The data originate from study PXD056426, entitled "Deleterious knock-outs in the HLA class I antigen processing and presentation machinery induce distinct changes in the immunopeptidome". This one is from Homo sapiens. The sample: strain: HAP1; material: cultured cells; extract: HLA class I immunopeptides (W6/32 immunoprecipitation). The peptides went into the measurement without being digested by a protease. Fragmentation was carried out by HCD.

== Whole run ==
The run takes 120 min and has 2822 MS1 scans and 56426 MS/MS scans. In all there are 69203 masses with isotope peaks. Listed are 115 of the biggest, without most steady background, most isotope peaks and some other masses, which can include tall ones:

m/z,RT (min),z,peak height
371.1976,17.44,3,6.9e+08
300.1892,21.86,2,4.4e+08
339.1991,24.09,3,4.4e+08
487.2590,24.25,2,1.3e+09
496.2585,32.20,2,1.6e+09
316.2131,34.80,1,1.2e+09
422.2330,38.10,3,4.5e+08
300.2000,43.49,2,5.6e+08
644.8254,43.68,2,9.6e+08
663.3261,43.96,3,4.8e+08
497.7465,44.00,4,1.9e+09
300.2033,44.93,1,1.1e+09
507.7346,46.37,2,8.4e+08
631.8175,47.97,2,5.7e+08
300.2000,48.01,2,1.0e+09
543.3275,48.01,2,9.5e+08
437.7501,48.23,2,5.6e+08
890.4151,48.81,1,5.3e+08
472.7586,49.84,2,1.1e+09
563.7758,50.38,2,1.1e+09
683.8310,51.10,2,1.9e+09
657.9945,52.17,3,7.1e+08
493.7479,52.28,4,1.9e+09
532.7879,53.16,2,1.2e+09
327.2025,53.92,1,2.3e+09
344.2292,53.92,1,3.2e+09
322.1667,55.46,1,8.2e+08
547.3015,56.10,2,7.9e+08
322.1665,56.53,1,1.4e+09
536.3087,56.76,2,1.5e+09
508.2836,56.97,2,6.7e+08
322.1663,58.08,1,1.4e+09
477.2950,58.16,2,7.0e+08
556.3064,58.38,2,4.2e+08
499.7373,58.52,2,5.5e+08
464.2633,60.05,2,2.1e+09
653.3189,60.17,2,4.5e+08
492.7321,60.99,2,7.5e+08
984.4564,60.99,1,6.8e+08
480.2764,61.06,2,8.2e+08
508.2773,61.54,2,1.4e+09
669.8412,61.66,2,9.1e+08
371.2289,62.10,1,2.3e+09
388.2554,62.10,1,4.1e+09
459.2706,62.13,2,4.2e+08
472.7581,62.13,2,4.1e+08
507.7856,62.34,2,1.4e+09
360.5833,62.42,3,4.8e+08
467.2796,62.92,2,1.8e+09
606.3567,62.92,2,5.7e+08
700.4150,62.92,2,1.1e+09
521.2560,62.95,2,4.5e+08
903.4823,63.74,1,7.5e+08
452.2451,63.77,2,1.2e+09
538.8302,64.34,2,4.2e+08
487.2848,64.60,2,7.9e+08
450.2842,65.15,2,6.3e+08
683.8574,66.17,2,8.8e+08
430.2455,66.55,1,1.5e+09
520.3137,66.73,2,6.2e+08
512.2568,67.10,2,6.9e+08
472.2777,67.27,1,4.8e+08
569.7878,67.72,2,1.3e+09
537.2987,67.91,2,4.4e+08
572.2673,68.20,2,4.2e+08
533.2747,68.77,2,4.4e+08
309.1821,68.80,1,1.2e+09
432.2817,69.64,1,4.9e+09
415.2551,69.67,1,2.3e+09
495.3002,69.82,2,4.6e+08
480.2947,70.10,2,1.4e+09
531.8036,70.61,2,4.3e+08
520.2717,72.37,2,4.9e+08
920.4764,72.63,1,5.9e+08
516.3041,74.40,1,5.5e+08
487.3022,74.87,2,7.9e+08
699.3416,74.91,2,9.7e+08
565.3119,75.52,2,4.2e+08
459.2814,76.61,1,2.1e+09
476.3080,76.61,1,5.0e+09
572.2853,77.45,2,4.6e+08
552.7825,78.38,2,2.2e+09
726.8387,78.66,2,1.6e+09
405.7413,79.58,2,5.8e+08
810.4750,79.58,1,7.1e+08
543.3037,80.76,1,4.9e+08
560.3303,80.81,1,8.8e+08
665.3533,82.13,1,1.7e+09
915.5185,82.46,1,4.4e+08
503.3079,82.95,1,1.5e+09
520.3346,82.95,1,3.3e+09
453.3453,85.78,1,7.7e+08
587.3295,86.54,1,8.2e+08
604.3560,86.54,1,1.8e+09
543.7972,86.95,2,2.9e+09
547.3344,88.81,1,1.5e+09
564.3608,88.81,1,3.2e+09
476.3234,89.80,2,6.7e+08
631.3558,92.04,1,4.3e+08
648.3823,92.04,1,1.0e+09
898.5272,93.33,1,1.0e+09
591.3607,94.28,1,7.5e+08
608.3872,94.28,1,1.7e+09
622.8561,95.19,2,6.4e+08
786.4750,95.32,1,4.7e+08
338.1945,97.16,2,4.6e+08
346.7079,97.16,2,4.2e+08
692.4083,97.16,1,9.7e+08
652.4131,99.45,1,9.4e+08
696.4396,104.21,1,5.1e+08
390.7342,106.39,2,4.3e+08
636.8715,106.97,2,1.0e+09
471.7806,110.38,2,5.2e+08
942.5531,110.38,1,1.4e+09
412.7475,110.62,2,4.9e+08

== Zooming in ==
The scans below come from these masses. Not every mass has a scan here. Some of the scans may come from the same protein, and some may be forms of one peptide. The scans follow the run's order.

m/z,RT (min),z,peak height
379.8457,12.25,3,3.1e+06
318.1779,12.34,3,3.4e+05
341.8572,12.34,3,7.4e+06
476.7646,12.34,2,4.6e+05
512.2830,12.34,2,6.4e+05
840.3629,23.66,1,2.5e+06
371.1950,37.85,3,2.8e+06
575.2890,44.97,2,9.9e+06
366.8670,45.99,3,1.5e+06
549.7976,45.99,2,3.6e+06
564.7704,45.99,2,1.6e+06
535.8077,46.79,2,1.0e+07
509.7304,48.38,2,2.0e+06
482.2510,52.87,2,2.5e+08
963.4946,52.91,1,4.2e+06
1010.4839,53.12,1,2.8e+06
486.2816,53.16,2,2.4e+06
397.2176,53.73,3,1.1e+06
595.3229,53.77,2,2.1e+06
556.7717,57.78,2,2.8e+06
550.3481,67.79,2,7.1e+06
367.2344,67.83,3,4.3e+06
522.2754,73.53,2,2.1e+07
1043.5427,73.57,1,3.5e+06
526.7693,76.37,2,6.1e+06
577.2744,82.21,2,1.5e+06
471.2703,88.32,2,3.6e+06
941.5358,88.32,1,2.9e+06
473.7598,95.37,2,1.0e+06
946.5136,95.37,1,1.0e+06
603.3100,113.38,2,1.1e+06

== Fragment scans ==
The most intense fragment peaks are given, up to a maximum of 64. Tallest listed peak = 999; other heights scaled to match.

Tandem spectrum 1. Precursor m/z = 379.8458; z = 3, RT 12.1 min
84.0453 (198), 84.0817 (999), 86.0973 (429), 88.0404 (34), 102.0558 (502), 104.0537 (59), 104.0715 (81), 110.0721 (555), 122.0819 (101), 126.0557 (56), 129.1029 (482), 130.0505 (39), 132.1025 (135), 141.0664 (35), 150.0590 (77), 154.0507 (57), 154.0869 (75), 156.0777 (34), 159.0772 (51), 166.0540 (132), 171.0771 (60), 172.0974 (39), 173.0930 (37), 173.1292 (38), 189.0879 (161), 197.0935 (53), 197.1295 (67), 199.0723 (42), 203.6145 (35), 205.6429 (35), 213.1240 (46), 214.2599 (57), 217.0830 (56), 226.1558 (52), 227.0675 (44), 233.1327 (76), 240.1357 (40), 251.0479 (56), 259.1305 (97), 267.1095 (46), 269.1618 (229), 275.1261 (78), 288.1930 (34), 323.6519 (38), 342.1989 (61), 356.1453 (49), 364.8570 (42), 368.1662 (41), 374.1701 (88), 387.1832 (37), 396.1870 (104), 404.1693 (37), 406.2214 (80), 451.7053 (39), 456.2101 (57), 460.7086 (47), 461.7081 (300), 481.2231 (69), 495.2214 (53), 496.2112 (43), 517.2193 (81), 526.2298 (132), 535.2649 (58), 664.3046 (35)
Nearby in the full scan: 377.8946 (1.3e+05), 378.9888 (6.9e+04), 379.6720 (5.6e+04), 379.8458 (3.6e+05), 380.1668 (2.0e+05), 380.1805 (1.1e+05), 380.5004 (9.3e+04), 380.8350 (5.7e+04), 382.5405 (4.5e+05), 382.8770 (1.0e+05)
Match: KEDTEEHHL (confident)
Source protein: Heterogeneous nuclear ribonucleoprotein A1 (HNRNPA1, P09651) (or a close relative)
Ion assignments:
84.05	immonium E-H2O
84.08	immonium K-NH3
86.10	immonium L/I
88.04	immonium D
102.06	immonium E
110.07	immonium H
132.10	y1
203.61	y3++
240.14	b2-H2O
259.13	y4-H2O++
269.16	y2
323.65	y5-H2O++
356.15	b3-NH3
374.17	precursor-NH3+++
404.17	internal EHH
406.22	y3
456.21	b4-H2O
496.21	y8-H2O++
535.26	y4
664.30	y5

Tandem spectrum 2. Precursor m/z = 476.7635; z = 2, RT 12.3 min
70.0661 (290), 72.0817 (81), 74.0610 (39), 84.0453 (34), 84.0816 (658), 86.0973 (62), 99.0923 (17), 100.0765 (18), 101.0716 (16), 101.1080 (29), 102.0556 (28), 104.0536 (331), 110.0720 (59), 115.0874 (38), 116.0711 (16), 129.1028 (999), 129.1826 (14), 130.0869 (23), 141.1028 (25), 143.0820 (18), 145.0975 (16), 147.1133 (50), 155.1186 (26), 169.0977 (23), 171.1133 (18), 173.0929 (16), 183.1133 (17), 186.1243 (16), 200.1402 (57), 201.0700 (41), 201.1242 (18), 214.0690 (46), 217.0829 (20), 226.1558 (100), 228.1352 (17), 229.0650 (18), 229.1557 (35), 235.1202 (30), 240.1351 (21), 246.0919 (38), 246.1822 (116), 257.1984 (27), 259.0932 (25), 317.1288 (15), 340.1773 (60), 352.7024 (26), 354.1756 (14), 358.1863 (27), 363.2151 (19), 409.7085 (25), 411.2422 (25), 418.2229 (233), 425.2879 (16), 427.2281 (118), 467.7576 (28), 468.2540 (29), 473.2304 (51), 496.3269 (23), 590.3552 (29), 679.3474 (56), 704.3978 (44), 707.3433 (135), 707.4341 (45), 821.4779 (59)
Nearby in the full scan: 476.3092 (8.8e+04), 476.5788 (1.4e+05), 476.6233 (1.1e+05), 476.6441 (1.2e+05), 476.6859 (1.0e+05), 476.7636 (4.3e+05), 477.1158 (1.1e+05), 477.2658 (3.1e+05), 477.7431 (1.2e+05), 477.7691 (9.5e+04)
Match: MNARPHKV (probable)
Source protein: Heterogeneous nuclear ribonucleoprotein A1 (HNRNPA1, P09651) (or a close relative)
Ion assignments:
70.07	immonium P
72.08	immonium V
84.08	immonium K-NH3
100.08	y1-H2O
101.11	immonium K
104.05	immonium M
110.07	immonium H
229.07	b2-NH3
229.16	y2-NH3
246.09	b2
246.18	y2
317.13	b3
354.18	b6++
363.22	internal PHK
409.71	b7-NH3++
411.24	y7++
418.22	b7++
467.76	precursor-H2O++
468.25	precursor-NH3++
473.23	b4
679.35	a6
707.34	b6
707.43	y6
821.48	y7

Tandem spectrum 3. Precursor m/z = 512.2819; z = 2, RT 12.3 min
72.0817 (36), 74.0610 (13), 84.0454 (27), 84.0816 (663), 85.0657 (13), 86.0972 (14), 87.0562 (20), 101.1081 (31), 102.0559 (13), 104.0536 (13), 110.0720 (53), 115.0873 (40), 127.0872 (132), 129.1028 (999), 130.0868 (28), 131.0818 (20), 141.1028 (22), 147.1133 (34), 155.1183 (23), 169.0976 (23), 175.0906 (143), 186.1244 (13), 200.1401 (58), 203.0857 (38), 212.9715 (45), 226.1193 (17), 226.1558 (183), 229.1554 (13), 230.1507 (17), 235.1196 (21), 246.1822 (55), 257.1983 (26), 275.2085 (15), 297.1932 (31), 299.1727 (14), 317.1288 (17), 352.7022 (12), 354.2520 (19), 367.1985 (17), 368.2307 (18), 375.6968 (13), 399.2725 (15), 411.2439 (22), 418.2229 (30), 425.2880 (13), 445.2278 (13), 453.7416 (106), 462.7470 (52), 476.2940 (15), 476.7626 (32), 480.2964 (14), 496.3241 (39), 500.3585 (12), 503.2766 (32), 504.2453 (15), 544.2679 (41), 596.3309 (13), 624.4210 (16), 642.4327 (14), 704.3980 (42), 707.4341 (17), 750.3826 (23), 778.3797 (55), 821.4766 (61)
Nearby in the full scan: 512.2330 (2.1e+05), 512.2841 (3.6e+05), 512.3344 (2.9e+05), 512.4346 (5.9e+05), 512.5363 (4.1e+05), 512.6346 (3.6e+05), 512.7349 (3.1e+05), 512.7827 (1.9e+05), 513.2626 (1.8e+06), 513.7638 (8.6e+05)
Relative to scan 2, this peptide measures about 71.04 Da heavier. The peaks in common include scan 2's y2, y6, y7 and y7++. Moved by the same mass, divided by the ion's charge: that scan's b2 to 317.13 (b3 here), b4 to 544.27 (b5 here), b6 to 778.38 (b7 here), b7++ to 453.74 (b8++ here).
Match: AMNARPHKV (confident)
Source protein: Heterogeneous nuclear ribonucleoprotein A1 (HNRNPA1, P09651) (or a close relative)
Ion assignments:
72.08	immonium V
84.08	immonium K-NH3
87.06	immonium N
101.11	immonium K
104.05	immonium M
110.07	immonium H
175.09	a2
203.09	b2
229.16	y2-NH3
246.18	y2
317.13	b3
411.24	y7++
445.23	b8-NH3++
453.74	b8++
476.76	y8++
480.30	y4
503.28	precursor-H2O++
544.27	b5
707.43	y6
750.38	a7
778.38	b7
821.48	y7

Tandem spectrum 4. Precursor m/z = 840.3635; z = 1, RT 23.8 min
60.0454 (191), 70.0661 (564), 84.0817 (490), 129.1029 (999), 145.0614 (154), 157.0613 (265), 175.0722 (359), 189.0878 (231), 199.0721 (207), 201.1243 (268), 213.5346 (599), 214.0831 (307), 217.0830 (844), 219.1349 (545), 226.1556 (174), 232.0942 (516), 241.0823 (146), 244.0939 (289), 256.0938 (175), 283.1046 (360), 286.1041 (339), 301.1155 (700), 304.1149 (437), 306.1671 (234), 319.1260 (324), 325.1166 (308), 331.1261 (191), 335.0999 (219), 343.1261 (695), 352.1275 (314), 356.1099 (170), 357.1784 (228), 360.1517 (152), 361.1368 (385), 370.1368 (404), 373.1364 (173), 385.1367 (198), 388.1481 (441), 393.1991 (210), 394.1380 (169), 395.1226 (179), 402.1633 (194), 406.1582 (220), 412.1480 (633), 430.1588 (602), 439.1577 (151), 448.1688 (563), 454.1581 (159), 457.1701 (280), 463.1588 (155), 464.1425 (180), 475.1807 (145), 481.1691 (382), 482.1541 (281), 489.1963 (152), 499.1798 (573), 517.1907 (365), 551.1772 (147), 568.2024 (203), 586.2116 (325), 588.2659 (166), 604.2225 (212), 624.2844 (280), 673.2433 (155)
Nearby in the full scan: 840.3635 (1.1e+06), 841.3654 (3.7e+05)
Match: SESGSSSSL (probable)
Source protein: Kelch repeat and BTB domain-containing protein 6 (KBTBD6, Q86V97)
Ion assignments:
60.05	a1
189.09	a2
201.12	y2-H2O
214.08	internal SGS-H2O
217.08	b2
219.13	y2
232.09	internal SGS
304.11	b3
306.17	y3
319.13	internal SGSS
343.13	b4-H2O
361.14	b4
393.20	y4
430.16	b5-H2O
448.17	b5
517.19	b6-H2O
604.22	b7-H2O
624.28	y7

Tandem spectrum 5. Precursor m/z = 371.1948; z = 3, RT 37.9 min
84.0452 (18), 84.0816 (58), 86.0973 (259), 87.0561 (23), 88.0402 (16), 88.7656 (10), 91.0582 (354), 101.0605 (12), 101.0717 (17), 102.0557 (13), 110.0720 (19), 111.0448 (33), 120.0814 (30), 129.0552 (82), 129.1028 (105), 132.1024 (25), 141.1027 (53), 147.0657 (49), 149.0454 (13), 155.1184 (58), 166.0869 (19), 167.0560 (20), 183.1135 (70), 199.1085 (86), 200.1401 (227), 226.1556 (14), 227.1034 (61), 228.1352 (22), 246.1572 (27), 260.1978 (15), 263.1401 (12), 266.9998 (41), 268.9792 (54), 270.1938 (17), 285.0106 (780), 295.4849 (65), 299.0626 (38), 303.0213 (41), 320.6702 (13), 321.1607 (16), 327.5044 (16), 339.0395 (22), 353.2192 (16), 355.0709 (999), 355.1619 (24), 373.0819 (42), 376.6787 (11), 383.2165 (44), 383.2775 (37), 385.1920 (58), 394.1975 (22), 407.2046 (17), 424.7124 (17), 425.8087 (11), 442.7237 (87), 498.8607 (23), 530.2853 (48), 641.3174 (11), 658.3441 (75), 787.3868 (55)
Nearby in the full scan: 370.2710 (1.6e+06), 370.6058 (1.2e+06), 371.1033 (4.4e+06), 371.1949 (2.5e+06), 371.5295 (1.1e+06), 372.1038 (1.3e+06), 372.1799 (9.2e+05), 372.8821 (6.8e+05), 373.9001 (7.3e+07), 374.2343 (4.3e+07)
Match: NLPEQFHRA (confident)
Source protein: NAD-dependent protein deacetylase sirtuin-1 (SIRT1, Q96EB6)
Ion assignments:
84.05	immonium E-H2O
86.10	immonium L/I
87.06	a1
101.07	immonium Q
102.06	immonium E
110.07	immonium H
120.08	immonium F
200.14	a2
228.14	b2
246.16	y2
295.48	y7+++
321.16	y5-NH3++
355.16	internal PEQ
383.22	y3
385.19	y6-H2O++
394.20	y6++
424.71	b7-H2O++
442.72	y7++
530.29	y4
641.32	y5-NH3
658.34	y5
787.39	y6

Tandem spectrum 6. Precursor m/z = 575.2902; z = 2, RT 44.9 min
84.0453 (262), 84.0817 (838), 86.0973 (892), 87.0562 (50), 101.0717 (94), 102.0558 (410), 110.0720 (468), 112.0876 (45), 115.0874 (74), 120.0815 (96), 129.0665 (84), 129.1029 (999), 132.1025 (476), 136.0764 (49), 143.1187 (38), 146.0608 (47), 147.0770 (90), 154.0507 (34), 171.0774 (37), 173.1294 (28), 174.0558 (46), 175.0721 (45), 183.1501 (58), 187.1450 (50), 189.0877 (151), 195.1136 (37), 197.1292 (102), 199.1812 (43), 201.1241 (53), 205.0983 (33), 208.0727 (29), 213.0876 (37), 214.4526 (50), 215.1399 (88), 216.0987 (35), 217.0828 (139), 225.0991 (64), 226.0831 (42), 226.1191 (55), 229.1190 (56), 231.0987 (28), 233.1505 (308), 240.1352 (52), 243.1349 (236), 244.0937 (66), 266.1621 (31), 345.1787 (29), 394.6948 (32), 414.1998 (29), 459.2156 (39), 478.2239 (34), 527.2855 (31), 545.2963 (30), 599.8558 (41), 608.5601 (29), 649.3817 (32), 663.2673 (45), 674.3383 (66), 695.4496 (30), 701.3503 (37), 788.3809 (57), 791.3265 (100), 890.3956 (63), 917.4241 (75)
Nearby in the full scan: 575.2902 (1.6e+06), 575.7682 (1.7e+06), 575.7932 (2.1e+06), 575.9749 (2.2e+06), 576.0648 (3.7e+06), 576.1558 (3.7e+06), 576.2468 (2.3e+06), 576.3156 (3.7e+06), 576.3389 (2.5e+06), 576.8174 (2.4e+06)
Match: SEKSLENETL (confident)
Source protein: Eukaryotic translation initiation factor 4B (EIF4B, P23588)
Ion assignments:
84.05	immonium E-H2O
84.08	immonium K-NH3
86.10	immonium L/I
87.06	immonium N
102.06	immonium E
132.10	y1
189.09	a2
215.14	y2-H2O
217.08	b2
233.15	y2
345.18	b3
394.69	b7++
414.20	b4-H2O
459.22	b8++
527.29	b5-H2O
545.30	b5
674.34	b6
788.38	b7
917.42	b8

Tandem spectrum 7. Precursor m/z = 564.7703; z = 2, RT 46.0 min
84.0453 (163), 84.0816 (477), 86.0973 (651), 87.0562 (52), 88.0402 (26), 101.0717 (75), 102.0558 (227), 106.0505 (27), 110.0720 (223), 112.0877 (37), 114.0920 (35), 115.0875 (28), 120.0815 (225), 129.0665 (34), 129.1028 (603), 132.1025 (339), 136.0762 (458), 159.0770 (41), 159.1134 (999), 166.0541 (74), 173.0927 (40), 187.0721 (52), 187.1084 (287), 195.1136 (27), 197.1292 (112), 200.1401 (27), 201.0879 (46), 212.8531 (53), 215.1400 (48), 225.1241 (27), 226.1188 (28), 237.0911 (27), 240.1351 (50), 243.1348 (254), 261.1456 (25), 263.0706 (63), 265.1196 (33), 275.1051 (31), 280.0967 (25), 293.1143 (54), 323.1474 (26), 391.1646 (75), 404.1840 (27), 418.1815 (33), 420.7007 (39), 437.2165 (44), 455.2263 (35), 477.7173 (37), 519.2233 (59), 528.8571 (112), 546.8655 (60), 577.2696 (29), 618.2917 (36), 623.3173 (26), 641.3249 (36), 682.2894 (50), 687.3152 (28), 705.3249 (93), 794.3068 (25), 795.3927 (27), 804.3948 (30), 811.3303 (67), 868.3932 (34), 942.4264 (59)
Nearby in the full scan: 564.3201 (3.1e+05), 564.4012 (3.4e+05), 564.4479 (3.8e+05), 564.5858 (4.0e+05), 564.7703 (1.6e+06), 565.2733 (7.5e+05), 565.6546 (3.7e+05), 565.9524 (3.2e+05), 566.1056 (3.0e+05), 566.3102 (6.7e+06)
Match: SVM[+15.9949]DKQYEI (confident)
Source protein: D-aminoacyl-tRNA deacylase 1 (DTD1, Q8TEA8)
Ion assignments:
84.05	immonium E-H2O
84.08	immonium K-NH3
86.10	immonium L/I
88.04	immonium D
101.07	immonium Q
102.06	immonium E
114.09	y1-H2O
132.10	y1
136.08	immonium Y
159.11	a2
187.11	b2
243.13	y2-H2O
261.15	y2
263.07	internal M[+15.9949]D
265.12	internal YE-CO
275.11	internal YE-H2O
293.11	internal YE
391.16	internal M[+15.9949]DK
519.22	internal M[+15.9949]DKQ
577.27	b5
641.32	b6-CH4SO
687.32	b6-H2O
705.32	b6
795.39	y6
804.39	b7-CH4SO
868.39	b7
942.43	y7

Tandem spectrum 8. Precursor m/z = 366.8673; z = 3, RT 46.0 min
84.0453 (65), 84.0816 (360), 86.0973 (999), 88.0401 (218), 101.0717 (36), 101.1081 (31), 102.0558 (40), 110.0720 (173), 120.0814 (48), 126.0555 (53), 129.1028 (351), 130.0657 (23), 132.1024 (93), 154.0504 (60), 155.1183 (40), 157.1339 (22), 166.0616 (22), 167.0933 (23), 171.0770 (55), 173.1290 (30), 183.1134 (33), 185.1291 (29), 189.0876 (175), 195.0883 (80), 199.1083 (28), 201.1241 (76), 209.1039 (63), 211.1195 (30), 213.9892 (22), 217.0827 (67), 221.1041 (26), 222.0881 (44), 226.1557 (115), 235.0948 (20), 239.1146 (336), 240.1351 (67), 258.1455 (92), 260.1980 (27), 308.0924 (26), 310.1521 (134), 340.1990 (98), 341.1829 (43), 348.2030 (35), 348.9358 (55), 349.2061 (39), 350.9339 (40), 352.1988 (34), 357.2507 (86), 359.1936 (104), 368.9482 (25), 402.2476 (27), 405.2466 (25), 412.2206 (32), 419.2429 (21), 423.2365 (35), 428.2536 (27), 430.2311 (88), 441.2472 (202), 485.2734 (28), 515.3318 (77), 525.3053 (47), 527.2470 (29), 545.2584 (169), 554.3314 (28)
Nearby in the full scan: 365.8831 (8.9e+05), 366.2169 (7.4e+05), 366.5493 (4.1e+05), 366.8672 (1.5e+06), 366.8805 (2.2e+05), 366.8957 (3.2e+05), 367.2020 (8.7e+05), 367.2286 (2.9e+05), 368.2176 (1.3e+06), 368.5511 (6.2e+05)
Match: KETADITHAL (confident)
Source protein: Rab3 GTPase-activating protein catalytic subunit (RAB3GAP1, Q15042)
Ion assignments:
84.05	immonium E-H2O
84.08	immonium K-NH3
86.10	immonium L/I
88.04	immonium D
101.11	a1
102.06	immonium E
110.07	immonium H
132.10	y1
185.13	y2-H2O
209.10	internal HA
211.12	internal TH-CO
221.10	internal TH-H2O
239.11	internal TH
240.14	b2-H2O
258.15	b2
310.15	internal THA
340.20	y3
341.18	b3-H2O
352.20	internal ITH
359.19	b3
412.22	b4-H2O
423.24	y4-H2O
430.23	b4
441.25	y4
527.25	b5-H2O
545.26	b5
554.33	y5

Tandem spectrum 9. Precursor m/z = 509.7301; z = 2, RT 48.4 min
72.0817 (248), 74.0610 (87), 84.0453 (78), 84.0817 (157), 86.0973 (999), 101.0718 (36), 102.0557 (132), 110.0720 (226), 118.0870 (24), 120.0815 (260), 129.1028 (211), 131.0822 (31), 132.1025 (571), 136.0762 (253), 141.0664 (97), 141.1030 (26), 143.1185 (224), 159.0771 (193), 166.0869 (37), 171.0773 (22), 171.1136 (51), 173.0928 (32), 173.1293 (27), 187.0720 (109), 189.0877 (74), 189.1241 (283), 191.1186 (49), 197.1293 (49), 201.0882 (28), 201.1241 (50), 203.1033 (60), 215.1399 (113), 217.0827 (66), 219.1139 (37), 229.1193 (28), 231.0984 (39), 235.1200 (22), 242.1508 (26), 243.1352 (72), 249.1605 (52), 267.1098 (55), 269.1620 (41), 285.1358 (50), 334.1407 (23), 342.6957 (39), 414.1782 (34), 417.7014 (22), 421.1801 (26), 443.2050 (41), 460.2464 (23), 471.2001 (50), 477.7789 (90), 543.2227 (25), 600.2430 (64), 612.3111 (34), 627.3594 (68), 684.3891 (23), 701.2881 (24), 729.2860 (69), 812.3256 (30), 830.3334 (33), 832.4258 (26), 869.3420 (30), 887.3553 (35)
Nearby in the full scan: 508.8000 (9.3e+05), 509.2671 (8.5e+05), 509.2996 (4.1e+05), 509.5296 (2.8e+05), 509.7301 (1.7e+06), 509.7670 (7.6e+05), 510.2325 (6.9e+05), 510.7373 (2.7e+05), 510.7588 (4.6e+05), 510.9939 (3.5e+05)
Match: GEFHEETGL (confident)
Source protein: Solute carrier organic anion transporter family member 5A1 (SLCO5A1, Q9H2Y9)
Ion assignments:
74.06	immonium T
84.05	immonium E-H2O
86.10	immonium L/I
102.06	immonium E
110.07	immonium H
120.08	immonium F
132.10	y1
159.08	a2
171.11	y2-H2O
187.07	b2
189.12	y2
203.10	internal ET-CO
231.10	internal ET
267.11	internal HE
285.14	internal FH
334.14	b3
414.18	internal EFH
443.21	a4
471.20	b4
543.22	internal EFHE
600.24	b5
701.29	a6
729.29	b6
812.33	b7-H2O
830.33	b7
869.34	b8-H2O
887.36	b8

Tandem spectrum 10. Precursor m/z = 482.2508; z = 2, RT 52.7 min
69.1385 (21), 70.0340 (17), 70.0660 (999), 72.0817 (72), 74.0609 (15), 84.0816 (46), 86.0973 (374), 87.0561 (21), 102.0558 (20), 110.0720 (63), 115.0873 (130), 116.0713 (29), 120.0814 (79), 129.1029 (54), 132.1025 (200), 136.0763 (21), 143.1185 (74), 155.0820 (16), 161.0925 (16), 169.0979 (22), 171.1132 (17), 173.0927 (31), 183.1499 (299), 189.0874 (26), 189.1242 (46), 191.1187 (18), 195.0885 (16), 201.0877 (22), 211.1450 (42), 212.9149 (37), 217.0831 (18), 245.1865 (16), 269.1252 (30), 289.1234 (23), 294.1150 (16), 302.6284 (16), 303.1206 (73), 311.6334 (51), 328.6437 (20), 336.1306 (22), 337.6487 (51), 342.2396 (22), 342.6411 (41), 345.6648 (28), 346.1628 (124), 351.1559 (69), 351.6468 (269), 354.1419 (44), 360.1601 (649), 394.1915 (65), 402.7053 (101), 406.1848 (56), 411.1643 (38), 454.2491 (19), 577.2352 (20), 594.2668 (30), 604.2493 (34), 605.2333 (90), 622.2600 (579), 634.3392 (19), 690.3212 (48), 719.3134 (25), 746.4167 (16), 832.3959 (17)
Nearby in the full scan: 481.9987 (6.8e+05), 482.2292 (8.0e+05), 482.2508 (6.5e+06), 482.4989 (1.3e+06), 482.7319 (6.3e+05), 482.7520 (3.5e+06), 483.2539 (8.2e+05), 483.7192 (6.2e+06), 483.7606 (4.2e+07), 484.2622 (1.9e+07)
Match: SEHGPNPIL (confident)
Source protein: Histone deacetylase 7 (HDAC7, Q8WUI4)
Ion assignments:
70.07	immonium P
86.10	immonium L/I
87.06	immonium N
102.06	immonium E
110.07	immonium H
132.10	y1
155.08	internal GP
183.15	internal PI-CO
189.09	a2
195.09	internal HG
211.15	internal PI
217.08	b2
245.19	y2
269.13	internal GPN
302.63	b6-H2O++
303.12	b6-NH3++
311.63	b6++
336.13	b3-H2O
342.24	y3
351.16	b7-H2O++
351.65	b7-NH3++
354.14	b3
360.16	b7++
406.18	internal HGPN
411.16	b4
594.27	a6
604.25	b6-H2O
605.23	b6-NH3
622.26	b6
719.31	b7
832.40	b8

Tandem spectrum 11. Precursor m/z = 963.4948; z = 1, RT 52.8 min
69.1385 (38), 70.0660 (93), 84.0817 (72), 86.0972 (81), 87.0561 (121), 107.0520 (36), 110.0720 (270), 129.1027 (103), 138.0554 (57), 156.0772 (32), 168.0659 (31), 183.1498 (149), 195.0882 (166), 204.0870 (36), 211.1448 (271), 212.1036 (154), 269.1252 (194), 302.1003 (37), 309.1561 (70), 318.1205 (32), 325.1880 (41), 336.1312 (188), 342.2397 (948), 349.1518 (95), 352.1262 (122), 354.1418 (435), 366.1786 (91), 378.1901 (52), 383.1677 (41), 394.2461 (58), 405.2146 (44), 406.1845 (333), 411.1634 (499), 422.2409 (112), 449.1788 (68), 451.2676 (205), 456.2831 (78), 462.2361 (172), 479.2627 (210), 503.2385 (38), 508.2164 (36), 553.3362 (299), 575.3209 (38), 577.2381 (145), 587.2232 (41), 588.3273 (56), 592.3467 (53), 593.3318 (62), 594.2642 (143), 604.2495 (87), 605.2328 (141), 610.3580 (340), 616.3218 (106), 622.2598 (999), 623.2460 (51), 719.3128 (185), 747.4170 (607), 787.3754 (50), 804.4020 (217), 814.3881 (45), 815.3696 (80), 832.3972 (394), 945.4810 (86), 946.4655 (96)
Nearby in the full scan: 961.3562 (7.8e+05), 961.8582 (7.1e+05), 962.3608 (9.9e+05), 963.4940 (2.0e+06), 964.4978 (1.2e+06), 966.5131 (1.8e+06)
The same neutral mass as scan 10, in a different charge state and at about the same time. The peaks in common include that scan's b3, b4, b6, b7, b8 and y3.
Match: SEHGPNPIL (confident)
Source protein: Histone deacetylase 7 (HDAC7, Q8WUI4)
Ion assignments:
70.07	immonium P
86.10	immonium L/I
87.06	immonium N
110.07	immonium H
183.15	internal PI-CO
195.09	internal HG
211.14	internal PI
212.10	internal PN
269.13	internal GPN
309.16	internal PNP
325.19	internal NPI
342.24	y3
354.14	b3
366.18	internal GPNP
383.17	a4
406.18	internal HGPN
411.16	b4
422.24	internal PNPI
456.28	y4
508.22	b5
553.34	y5
593.33	y6-NH3
594.26	a6
604.25	b6-H2O
605.23	b6-NH3
610.36	y6
622.26	b6
719.31	b7
747.42	y7
804.40	a8
814.39	b8-H2O
815.37	b8-NH3
832.40	b8
945.48	precursor-H2O
946.47	precursor-NH3

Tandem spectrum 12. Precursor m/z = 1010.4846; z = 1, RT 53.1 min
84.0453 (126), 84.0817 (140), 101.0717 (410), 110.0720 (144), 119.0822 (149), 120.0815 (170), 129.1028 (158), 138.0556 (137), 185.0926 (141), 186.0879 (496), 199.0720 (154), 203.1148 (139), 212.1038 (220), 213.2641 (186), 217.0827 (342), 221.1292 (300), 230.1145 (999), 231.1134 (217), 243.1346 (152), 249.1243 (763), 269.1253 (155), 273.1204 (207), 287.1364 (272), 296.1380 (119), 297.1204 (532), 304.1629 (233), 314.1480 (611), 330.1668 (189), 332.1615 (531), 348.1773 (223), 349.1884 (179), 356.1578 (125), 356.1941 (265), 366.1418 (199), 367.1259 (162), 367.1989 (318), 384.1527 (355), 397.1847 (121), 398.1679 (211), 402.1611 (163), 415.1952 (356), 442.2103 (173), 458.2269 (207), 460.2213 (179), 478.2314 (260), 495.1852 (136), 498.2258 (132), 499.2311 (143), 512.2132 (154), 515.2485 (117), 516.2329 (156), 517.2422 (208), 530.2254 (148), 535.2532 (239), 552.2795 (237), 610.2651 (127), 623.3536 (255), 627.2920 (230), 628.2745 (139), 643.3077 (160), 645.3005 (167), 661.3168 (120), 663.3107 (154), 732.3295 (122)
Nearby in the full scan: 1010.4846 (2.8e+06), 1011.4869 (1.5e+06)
Match: FTTQGQSEL (confident)
Source protein: eIF5-mimic protein 2 (BZW1, Q7L1Q6)
Ion assignments:
84.05	immonium E-H2O
101.07	immonium Q
120.08	immonium F
221.13	a2
243.13	y2-H2O
249.12	b2
269.13	internal TQG-H2O
273.12	internal GQS
287.14	internal TQG
314.15	internal QGQ
330.17	y3-H2O
348.18	y3
402.16	internal GQSE
415.20	internal TQGQ
458.23	y4-H2O
460.22	b4-H2O
478.23	b4
515.25	y5-H2O
516.23	y5-NH3
517.24	b5-H2O
535.25	b5
643.31	y6-H2O
645.30	b6-H2O
661.32	y6
663.31	b6
732.33	b7-H2O

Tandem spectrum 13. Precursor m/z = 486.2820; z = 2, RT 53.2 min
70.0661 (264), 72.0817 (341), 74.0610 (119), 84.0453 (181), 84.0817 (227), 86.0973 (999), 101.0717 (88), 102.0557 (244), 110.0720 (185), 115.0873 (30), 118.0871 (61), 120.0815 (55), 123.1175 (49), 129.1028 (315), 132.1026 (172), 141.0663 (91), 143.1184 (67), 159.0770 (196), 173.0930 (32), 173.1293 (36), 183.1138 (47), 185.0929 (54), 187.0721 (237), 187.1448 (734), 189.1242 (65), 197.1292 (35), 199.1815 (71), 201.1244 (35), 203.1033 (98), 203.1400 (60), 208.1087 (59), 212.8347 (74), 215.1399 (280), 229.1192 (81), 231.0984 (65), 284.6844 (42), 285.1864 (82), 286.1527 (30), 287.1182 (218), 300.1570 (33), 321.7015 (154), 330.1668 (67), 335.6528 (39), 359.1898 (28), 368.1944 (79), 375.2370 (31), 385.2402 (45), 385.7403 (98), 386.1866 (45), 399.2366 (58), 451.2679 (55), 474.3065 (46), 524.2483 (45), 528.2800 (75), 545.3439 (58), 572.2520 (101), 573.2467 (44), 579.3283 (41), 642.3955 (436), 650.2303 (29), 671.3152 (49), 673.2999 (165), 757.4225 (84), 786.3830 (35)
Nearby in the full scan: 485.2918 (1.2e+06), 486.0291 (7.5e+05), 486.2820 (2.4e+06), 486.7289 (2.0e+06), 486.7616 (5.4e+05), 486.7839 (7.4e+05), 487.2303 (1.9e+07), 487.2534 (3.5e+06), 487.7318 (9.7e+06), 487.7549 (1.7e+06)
Match: TLDPAVRTV (confident)
Source protein: RING finger protein 150 (RNF150, Q9ULK6)
Ion assignments:
70.07	immonium P
72.08	immonium V
74.06	a1
86.10	immonium L/I
118.09	y1
187.14	a2
197.13	b2-H2O
201.12	y2-H2O
215.14	b2
229.12	internal LD
321.70	y6++
330.17	b3
375.24	y3
474.31	y4
545.34	y5
642.40	y6
757.42	y7

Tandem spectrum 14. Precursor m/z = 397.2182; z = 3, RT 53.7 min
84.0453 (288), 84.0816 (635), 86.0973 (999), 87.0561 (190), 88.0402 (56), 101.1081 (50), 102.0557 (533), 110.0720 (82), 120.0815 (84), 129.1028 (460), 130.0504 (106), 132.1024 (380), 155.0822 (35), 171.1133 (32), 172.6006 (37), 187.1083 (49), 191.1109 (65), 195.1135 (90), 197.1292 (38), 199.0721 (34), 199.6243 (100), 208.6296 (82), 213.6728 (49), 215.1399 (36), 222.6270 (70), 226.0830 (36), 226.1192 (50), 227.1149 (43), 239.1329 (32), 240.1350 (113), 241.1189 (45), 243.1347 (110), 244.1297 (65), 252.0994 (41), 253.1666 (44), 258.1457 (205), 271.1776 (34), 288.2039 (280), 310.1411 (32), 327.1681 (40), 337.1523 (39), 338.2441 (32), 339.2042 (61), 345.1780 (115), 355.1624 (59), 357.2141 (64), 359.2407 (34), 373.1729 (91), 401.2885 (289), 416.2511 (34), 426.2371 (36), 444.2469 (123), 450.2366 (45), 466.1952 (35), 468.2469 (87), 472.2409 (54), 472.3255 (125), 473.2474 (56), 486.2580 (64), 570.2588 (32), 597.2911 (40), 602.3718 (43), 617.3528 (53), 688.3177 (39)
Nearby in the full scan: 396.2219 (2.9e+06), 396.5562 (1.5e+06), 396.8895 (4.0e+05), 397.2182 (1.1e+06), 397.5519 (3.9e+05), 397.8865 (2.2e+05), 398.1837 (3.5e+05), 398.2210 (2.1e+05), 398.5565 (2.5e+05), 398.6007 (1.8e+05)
Match: KESVEDKLEL (confident)
Source protein: THO complex subunit 7 (THOC7, Q6I9Y2)
Ion assignments:
84.05	immonium E-H2O
84.08	immonium K-NH3
86.10	immonium L/I
88.04	immonium D
101.11	a1
102.06	immonium E
132.10	y1
222.63	b4++
240.14	b2-H2O
241.12	b2-NH3
243.13	y2-H2O
258.15	b2
327.17	b3-H2O
345.18	b3
355.16	internal EDK-H2O
357.21	internal DKL
373.17	internal EDK
416.25	a4
426.24	b4-H2O
444.25	b4
472.24	internal VEDK
486.26	internal EDKL
617.35	y5
688.32	b6

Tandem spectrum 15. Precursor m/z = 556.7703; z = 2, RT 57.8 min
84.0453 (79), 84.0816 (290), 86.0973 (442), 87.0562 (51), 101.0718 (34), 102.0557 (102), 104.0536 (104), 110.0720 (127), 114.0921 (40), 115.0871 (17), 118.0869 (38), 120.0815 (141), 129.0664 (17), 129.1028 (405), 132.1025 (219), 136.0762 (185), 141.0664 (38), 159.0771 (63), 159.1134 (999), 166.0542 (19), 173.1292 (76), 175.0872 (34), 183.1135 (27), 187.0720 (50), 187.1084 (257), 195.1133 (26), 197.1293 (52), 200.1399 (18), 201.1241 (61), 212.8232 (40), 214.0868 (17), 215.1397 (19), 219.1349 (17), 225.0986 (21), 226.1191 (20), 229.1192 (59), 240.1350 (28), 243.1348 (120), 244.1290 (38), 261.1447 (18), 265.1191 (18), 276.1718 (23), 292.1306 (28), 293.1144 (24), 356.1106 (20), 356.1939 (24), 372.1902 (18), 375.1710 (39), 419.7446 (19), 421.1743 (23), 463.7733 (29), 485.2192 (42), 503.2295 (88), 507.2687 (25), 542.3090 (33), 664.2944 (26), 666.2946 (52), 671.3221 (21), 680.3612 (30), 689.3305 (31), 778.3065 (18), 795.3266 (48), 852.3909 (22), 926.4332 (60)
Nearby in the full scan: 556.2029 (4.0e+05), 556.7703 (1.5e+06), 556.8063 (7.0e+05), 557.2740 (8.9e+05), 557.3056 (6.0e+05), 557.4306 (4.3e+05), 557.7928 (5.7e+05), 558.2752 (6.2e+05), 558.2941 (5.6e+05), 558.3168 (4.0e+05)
Against scan 7, this peptide measures about 16.00 Da lighter. Recurring here: scan 7's b2, y1 and y2. Moved by the same mass: that scan's b6 to 689.33, b7 to 852.39, y7 to 926.43.
Match: SVMDKQYEI (confident)
Source protein: D-aminoacyl-tRNA deacylase 1 (DTD1, Q8TEA8)
Ion assignments:
84.05	immonium E-H2O
84.08	immonium K-NH3
86.10	immonium L/I
101.07	immonium Q
102.06	immonium E
104.05	immonium M
114.09	y1-H2O
132.10	y1
136.08	immonium Y
159.11	a2
187.11	b2
243.13	y2-H2O
244.13	internal DK
261.14	y2
265.12	internal YE-CO
292.13	internal QY
293.11	internal YE
372.19	internal DKQ
375.17	internal MDK
421.17	internal QYE
503.23	internal MDKQ
671.32	b6-H2O
680.36	y5
689.33	b6
852.39	b7
926.43	y7

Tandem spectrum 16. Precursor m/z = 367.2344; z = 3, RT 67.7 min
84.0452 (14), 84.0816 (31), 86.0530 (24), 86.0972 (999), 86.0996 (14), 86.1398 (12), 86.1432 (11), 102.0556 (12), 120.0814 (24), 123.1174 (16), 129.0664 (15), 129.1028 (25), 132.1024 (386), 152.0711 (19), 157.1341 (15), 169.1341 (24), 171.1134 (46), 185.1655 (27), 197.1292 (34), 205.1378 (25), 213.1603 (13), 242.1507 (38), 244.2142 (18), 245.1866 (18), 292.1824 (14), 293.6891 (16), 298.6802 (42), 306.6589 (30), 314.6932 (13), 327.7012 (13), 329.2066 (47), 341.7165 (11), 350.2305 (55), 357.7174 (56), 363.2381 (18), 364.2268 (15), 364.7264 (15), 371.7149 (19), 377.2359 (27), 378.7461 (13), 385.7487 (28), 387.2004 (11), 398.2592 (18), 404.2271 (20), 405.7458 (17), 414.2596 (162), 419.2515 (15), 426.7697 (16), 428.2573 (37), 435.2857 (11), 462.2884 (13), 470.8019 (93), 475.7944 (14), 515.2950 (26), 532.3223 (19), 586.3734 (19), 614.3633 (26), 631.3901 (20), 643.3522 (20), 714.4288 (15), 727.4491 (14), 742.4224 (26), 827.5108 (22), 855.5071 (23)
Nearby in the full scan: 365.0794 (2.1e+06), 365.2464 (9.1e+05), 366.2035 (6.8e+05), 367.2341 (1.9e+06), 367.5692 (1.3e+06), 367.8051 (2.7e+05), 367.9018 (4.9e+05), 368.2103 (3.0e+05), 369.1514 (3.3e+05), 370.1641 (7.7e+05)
Match: RETKVLGALL (confident)
Source protein: Trafficking protein particle complex subunit 5 (TRAPPC5, Q8IUR0)
Ion assignments:
84.05	immonium E-H2O
84.08	immonium K-NH3
86.10	immonium L/I
102.06	immonium E
129.07	internal GA
132.10	y1
171.11	internal LG
185.17	internal VL-CO
213.16	internal VL
242.15	internal LGA
245.19	y2
298.68	b5-H2O++
364.23	b6++
387.20	b3
419.25	b8-H2O++
428.26	b8++
475.79	b9-H2O++
515.30	b4
614.36	b5
727.45	b6
827.51	a8
855.51	b8

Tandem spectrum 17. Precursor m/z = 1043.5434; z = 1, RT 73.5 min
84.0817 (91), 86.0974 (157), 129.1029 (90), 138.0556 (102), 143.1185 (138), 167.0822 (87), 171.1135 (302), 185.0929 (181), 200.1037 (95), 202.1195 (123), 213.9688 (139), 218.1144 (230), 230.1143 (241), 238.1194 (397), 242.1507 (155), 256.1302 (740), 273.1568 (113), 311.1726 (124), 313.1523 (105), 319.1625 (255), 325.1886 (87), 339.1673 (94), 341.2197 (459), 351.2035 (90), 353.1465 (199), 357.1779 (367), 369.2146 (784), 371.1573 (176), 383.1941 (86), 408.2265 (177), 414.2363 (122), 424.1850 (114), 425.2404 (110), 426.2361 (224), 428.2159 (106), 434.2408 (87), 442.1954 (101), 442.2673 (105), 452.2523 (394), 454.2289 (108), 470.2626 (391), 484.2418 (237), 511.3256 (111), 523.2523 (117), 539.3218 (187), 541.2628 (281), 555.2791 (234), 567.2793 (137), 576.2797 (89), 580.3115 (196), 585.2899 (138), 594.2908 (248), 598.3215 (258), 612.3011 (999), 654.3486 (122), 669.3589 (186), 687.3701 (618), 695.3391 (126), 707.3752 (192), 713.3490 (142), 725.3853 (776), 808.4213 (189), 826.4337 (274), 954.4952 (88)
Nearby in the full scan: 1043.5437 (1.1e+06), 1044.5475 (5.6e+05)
Match: GLADPSALTQA (confident)
Source protein: ATPase WRNIP1 (WRNIP1, Q96S55)
Ion assignments:
86.10	immonium L/I
143.12	a2
167.08	internal PS-H2O
171.11	b2
185.09	internal PS
200.10	y2-H2O
202.12	internal TQ-CO
218.11	y2
230.11	internal TQ
238.12	internal PSA-H2O
242.15	b3
256.13	internal PSA
319.16	y3
357.18	b4
369.21	internal PSAL
371.16	internal ADPS
414.24	y4-H2O
426.24	a5
454.23	b5
470.26	internal PSALT
523.25	b6-H2O
541.26	b6
594.29	b7-H2O
598.32	internal PSALTQ
612.30	b7
669.36	y7-H2O
687.37	y7
707.38	b8-H2O
725.39	b8
808.42	b9-H2O
826.43	b9
954.50	b10

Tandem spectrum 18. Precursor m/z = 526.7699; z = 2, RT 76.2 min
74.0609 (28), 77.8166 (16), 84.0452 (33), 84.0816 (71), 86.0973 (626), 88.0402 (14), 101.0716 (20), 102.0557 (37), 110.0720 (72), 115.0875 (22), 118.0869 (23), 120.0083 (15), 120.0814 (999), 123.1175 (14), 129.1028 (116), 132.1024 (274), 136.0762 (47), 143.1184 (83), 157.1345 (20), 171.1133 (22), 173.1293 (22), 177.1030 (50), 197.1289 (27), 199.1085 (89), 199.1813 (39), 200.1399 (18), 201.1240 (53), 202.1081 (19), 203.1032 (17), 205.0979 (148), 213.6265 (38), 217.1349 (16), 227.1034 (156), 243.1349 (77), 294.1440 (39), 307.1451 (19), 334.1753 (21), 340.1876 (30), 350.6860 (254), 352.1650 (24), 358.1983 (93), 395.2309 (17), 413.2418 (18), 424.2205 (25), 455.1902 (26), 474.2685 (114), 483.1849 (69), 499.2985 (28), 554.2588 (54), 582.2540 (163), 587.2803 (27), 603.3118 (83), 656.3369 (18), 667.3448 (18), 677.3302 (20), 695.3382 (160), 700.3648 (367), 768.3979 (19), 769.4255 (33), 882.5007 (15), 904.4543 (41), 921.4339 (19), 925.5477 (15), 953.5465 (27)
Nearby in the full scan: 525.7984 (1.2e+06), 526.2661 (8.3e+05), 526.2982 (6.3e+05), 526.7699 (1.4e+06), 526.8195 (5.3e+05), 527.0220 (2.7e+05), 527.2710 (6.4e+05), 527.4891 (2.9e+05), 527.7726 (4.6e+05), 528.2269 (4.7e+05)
Match: TEDHVLPEL (confident)
Source protein: Anaphase-promoting complex subunit 4 (ANAPC4, Q9UJX5)
Ion assignments:
74.06	a1
84.05	immonium E-H2O
86.10	immonium L/I
88.04	immonium D
102.06	immonium E
110.07	immonium H
132.10	y1
203.10	a2
243.13	y2-H2O
340.19	y3-H2O
352.17	internal DHV
358.20	y3
455.19	a4
483.18	b4
554.26	a5
582.25	b5
667.34	a6
677.33	b6-H2O
695.34	b6
921.43	b8

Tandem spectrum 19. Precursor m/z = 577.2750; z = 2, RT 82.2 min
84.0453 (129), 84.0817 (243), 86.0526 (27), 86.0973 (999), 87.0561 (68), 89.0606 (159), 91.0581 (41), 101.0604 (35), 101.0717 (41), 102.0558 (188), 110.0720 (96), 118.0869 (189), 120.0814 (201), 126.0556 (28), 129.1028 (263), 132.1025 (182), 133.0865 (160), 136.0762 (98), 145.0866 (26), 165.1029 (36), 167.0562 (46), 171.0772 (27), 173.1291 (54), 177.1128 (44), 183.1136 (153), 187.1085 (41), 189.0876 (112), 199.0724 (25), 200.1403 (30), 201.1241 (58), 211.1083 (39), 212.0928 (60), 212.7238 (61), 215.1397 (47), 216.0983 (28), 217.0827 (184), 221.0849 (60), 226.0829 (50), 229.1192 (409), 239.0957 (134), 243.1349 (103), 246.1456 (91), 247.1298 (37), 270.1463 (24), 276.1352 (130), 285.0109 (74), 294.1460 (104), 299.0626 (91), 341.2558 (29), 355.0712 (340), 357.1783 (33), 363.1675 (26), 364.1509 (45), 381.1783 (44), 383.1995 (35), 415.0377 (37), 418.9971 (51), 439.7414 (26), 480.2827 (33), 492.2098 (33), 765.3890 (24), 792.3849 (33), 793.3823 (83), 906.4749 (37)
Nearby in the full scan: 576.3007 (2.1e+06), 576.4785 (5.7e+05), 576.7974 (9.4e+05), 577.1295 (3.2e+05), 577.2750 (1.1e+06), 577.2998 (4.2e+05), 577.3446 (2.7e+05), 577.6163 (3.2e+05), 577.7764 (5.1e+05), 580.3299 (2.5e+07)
Match: SEFQSSIENL (confident)
Source protein: Guanine nucleotide exchange factor VAV2 (VAV2, P52735)
Ion assignments:
84.05	immonium E-H2O
86.10	immonium L/I
87.06	immonium N
101.07	immonium Q
102.06	immonium E
120.08	immonium F
132.10	y1
189.09	a2
199.07	b2-H2O
217.08	b2
229.12	y2-NH3
246.15	y2
357.18	y3-H2O
363.17	internal FQS
364.15	b3
492.21	b4

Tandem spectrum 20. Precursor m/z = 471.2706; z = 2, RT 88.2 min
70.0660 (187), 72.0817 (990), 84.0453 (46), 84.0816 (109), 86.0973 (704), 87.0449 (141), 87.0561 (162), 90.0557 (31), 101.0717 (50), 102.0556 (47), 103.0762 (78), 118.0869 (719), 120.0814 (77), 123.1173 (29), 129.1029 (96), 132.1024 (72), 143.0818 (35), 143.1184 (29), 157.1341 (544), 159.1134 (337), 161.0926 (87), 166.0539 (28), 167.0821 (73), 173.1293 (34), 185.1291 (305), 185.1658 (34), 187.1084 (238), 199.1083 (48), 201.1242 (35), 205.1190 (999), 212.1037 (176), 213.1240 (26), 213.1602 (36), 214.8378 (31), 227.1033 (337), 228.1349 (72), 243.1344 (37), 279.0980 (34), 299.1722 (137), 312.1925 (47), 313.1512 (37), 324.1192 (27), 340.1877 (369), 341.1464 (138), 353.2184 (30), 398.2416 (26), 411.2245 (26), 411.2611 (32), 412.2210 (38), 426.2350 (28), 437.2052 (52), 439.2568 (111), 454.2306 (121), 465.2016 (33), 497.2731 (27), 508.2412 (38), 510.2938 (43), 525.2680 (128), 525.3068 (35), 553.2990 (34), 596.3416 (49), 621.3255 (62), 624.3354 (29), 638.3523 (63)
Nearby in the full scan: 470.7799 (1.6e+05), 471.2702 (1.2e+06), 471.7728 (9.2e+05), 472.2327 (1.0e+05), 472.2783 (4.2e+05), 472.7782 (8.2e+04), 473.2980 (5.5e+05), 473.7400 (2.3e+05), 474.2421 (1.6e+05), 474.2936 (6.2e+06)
Match: ALNPEIVSV (confident)
Source protein: Phosphatidylinositol N-acetylglucosaminyltransferase subunit A (PIGA, P37287)
Ion assignments:
70.07	immonium P
72.08	immonium V
84.05	immonium E-H2O
86.10	immonium L/I
87.06	immonium N
102.06	immonium E
118.09	y1
157.13	a2
185.13	b2
185.17	internal IV-CO
187.11	y2-H2O
199.11	internal PE-CO
205.12	y2
212.10	internal NP
213.16	internal IV
227.10	internal PE
228.13	internal LN
243.13	internal EI
299.17	b3
340.19	internal PEI
341.15	internal NPE
439.26	internal PEIV
454.23	internal LNPE
497.27	a5
508.24	b5-NH3
525.27	b5
621.33	b6-NH3
638.35	b6

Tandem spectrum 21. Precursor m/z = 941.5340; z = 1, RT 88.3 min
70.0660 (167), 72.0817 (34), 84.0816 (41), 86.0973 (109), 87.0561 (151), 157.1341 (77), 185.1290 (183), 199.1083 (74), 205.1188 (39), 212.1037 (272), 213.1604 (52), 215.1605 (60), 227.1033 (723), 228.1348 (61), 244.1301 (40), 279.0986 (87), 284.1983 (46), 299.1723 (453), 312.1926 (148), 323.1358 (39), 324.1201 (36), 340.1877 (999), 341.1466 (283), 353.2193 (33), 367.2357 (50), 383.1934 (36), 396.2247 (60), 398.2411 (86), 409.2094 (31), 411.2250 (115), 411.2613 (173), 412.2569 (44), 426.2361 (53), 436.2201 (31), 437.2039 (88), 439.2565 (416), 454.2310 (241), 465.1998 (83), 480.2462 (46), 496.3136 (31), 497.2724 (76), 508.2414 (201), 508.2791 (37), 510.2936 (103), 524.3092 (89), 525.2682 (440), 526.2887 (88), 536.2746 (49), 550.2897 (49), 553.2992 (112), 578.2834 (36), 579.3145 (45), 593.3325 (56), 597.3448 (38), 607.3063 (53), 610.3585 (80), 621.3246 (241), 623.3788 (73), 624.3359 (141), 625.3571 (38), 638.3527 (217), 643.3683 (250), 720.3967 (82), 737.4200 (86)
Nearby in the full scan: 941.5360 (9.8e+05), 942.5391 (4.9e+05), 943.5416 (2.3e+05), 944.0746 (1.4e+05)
Same neutral mass as scan 20, in a different charge state and at about the same time. Recurring here: that scan's b2, b3, b5, b6 and y2.
Match: ALNPEIVSV (confident)
Source protein: Phosphatidylinositol N-acetylglucosaminyltransferase subunit A (PIGA, P37287)
Ion assignments:
70.07	immonium P
72.08	immonium V
86.10	immonium L/I
87.06	immonium N
157.13	a2
185.13	b2
205.12	y2
299.17	b3
323.14	internal NPE-H2O
340.19	internal PEI
341.15	internal NPE
396.22	b4
439.26	internal PEIV
454.23	internal LNPE
497.27	a5
508.24	b5-NH3
525.27	b5
526.29	internal PEIVS
610.36	a6
621.32	b6-NH3
625.36	y6-H2O
638.35	b6
643.37	y6
720.40	b7-NH3
737.42	b7

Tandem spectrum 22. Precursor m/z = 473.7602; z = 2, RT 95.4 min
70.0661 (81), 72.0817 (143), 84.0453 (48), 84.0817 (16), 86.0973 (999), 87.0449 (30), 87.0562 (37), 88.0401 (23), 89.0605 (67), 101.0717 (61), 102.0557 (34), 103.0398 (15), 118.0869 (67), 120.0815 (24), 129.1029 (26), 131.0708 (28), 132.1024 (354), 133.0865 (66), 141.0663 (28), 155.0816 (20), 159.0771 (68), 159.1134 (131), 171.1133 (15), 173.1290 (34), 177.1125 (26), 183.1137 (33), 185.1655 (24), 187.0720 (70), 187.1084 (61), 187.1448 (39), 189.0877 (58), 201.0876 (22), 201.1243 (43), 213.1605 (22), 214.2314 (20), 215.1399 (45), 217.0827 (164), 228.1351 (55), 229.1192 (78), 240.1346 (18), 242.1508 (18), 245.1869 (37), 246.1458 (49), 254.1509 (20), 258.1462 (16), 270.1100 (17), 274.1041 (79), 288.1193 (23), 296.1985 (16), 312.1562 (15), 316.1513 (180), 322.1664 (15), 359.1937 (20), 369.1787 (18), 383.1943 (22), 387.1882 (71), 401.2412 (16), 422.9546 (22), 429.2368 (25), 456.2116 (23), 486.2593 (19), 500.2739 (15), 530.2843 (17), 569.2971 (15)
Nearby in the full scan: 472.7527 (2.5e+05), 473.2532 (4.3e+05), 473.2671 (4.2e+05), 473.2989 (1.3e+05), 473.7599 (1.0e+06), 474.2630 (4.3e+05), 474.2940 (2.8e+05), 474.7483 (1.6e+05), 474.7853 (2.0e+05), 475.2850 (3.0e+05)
Match: SEVITGDLL (confident)
Source protein: Solute carrier family 35 member F6 (SLC35F6, Q8N357)
Ion assignments:
72.08	immonium V
84.05	immonium E-H2O
86.10	immonium L/I
88.04	immonium D
102.06	immonium E
132.10	y1
141.07	internal TG-H2O
159.08	internal TG
185.17	internal VI-CO
187.14	internal IT-CO
189.09	a2
201.12	internal EV-CO
213.16	internal VI
215.14	internal IT
217.08	b2
229.12	internal EV
245.19	y2
274.10	internal TGD
316.15	b3
387.19	internal ITGD
401.24	a4
429.24	b4
500.27	y5-H2O
530.28	b5
569.30	b6-H2O

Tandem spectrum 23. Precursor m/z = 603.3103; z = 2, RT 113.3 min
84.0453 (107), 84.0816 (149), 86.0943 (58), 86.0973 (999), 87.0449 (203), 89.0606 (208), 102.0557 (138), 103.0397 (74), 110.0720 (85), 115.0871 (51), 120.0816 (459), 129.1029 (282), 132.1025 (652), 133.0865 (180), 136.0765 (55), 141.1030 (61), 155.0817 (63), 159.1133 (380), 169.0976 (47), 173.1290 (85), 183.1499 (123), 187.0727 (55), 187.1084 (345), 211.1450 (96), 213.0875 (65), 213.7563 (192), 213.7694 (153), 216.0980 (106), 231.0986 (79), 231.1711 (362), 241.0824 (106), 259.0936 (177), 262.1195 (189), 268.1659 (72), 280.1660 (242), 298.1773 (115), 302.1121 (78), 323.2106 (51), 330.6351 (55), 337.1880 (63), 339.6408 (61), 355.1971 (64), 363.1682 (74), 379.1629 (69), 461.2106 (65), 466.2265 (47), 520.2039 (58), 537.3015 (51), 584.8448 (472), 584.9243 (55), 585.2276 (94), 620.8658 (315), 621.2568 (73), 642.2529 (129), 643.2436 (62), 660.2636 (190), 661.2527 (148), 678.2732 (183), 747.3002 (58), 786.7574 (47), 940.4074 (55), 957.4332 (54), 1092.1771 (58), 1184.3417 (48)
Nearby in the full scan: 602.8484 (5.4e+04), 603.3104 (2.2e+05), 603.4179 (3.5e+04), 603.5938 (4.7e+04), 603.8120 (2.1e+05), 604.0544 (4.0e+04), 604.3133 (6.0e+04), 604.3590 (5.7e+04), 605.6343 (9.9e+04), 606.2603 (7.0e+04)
Match: EEFNTGPLSVL (confident)
Source protein: Small nuclear ribonucleoprotein Sm D2 (SNRPD2, P62316)
Ion assignments:
84.05	immonium E-H2O
86.10	immonium L/I
102.06	a1
120.08	immonium F
132.10	y1
231.10	a2
231.17	y2
241.08	b2-H2O
259.09	b2
268.17	internal GPL
280.17	internal PLS-H2O
298.18	internal PLS
355.20	internal GPLS
363.17	internal FNT
520.20	b4
621.26	b5
660.26	b6-H2O
661.25	b6-NH3
678.27	b6
957.43	b9-H2O

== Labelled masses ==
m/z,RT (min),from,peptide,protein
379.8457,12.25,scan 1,KEDTEEHHL,HNRNPA1 (or a close relative)
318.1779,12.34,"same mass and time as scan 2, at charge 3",MNARPHKV,HNRNPA1 (or a close relative)
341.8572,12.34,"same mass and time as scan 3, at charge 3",AMNARPHKV,HNRNPA1 (or a close relative)
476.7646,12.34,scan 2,MNARPHKV,HNRNPA1 (or a close relative)
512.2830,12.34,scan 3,AMNARPHKV,HNRNPA1 (or a close relative)
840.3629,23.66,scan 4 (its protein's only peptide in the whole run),SESGSSSSL,KBTBD6 (rests on one peptide)
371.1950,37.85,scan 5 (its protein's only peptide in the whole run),NLPEQFHRA,SIRT1 (rests on one peptide)
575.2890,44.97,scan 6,SEKSLENETL,EIF4B
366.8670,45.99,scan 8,KETADITHAL,RAB3GAP1
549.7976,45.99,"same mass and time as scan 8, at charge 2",KETADITHAL,RAB3GAP1
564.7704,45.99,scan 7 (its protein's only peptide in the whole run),SVM[+15.9949]DKQYEI,DTD1 (rests on one peptide)
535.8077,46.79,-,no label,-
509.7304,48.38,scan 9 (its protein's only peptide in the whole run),GEFHEETGL,SLCO5A1 (rests on one peptide)
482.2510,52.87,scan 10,SEHGPNPIL,HDAC7
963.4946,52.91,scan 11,SEHGPNPIL,HDAC7
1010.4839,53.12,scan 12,FTTQGQSEL,BZW1
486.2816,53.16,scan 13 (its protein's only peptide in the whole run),TLDPAVRTV,RNF150 (rests on one peptide)
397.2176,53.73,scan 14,KESVEDKLEL,THOC7
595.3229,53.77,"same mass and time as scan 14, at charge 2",KESVEDKLEL,THOC7
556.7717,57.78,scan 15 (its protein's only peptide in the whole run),SVMDKQYEI,DTD1 (rests on one peptide)
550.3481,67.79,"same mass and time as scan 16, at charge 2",RETKVLGALL,TRAPPC5
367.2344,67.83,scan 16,RETKVLGALL,TRAPPC5
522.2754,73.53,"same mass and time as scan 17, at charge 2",GLADPSALTQA,WRNIP1
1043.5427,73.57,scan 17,GLADPSALTQA,WRNIP1
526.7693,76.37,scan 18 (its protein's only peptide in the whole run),TEDHVLPEL,ANAPC4 (rests on one peptide)
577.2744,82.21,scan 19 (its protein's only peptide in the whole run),SEFQSSIENL,VAV2 (rests on one peptide)
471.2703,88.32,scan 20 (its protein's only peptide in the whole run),ALNPEIVSV,PIGA (rests on one peptide)
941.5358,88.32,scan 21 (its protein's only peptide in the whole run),ALNPEIVSV,PIGA (rests on one peptide)
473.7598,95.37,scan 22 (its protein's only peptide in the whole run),SEVITGDLL,SLC35F6 (rests on one peptide)
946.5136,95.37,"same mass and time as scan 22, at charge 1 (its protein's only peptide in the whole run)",SEVITGDLL,SLC35F6 (rests on one peptide)
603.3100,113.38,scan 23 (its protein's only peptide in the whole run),EEFNTGPLSVL,SNRPD2 (rests on one peptide)

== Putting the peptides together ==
- Scans 1, 2 and 3: 3 peptides of Heterogeneous nuclear ribonucleoprotein A1 (HNRNPA1, P09651). These scans cover residues 71-79 and 113-121 of its 372 residues. Each could also come from a close relative.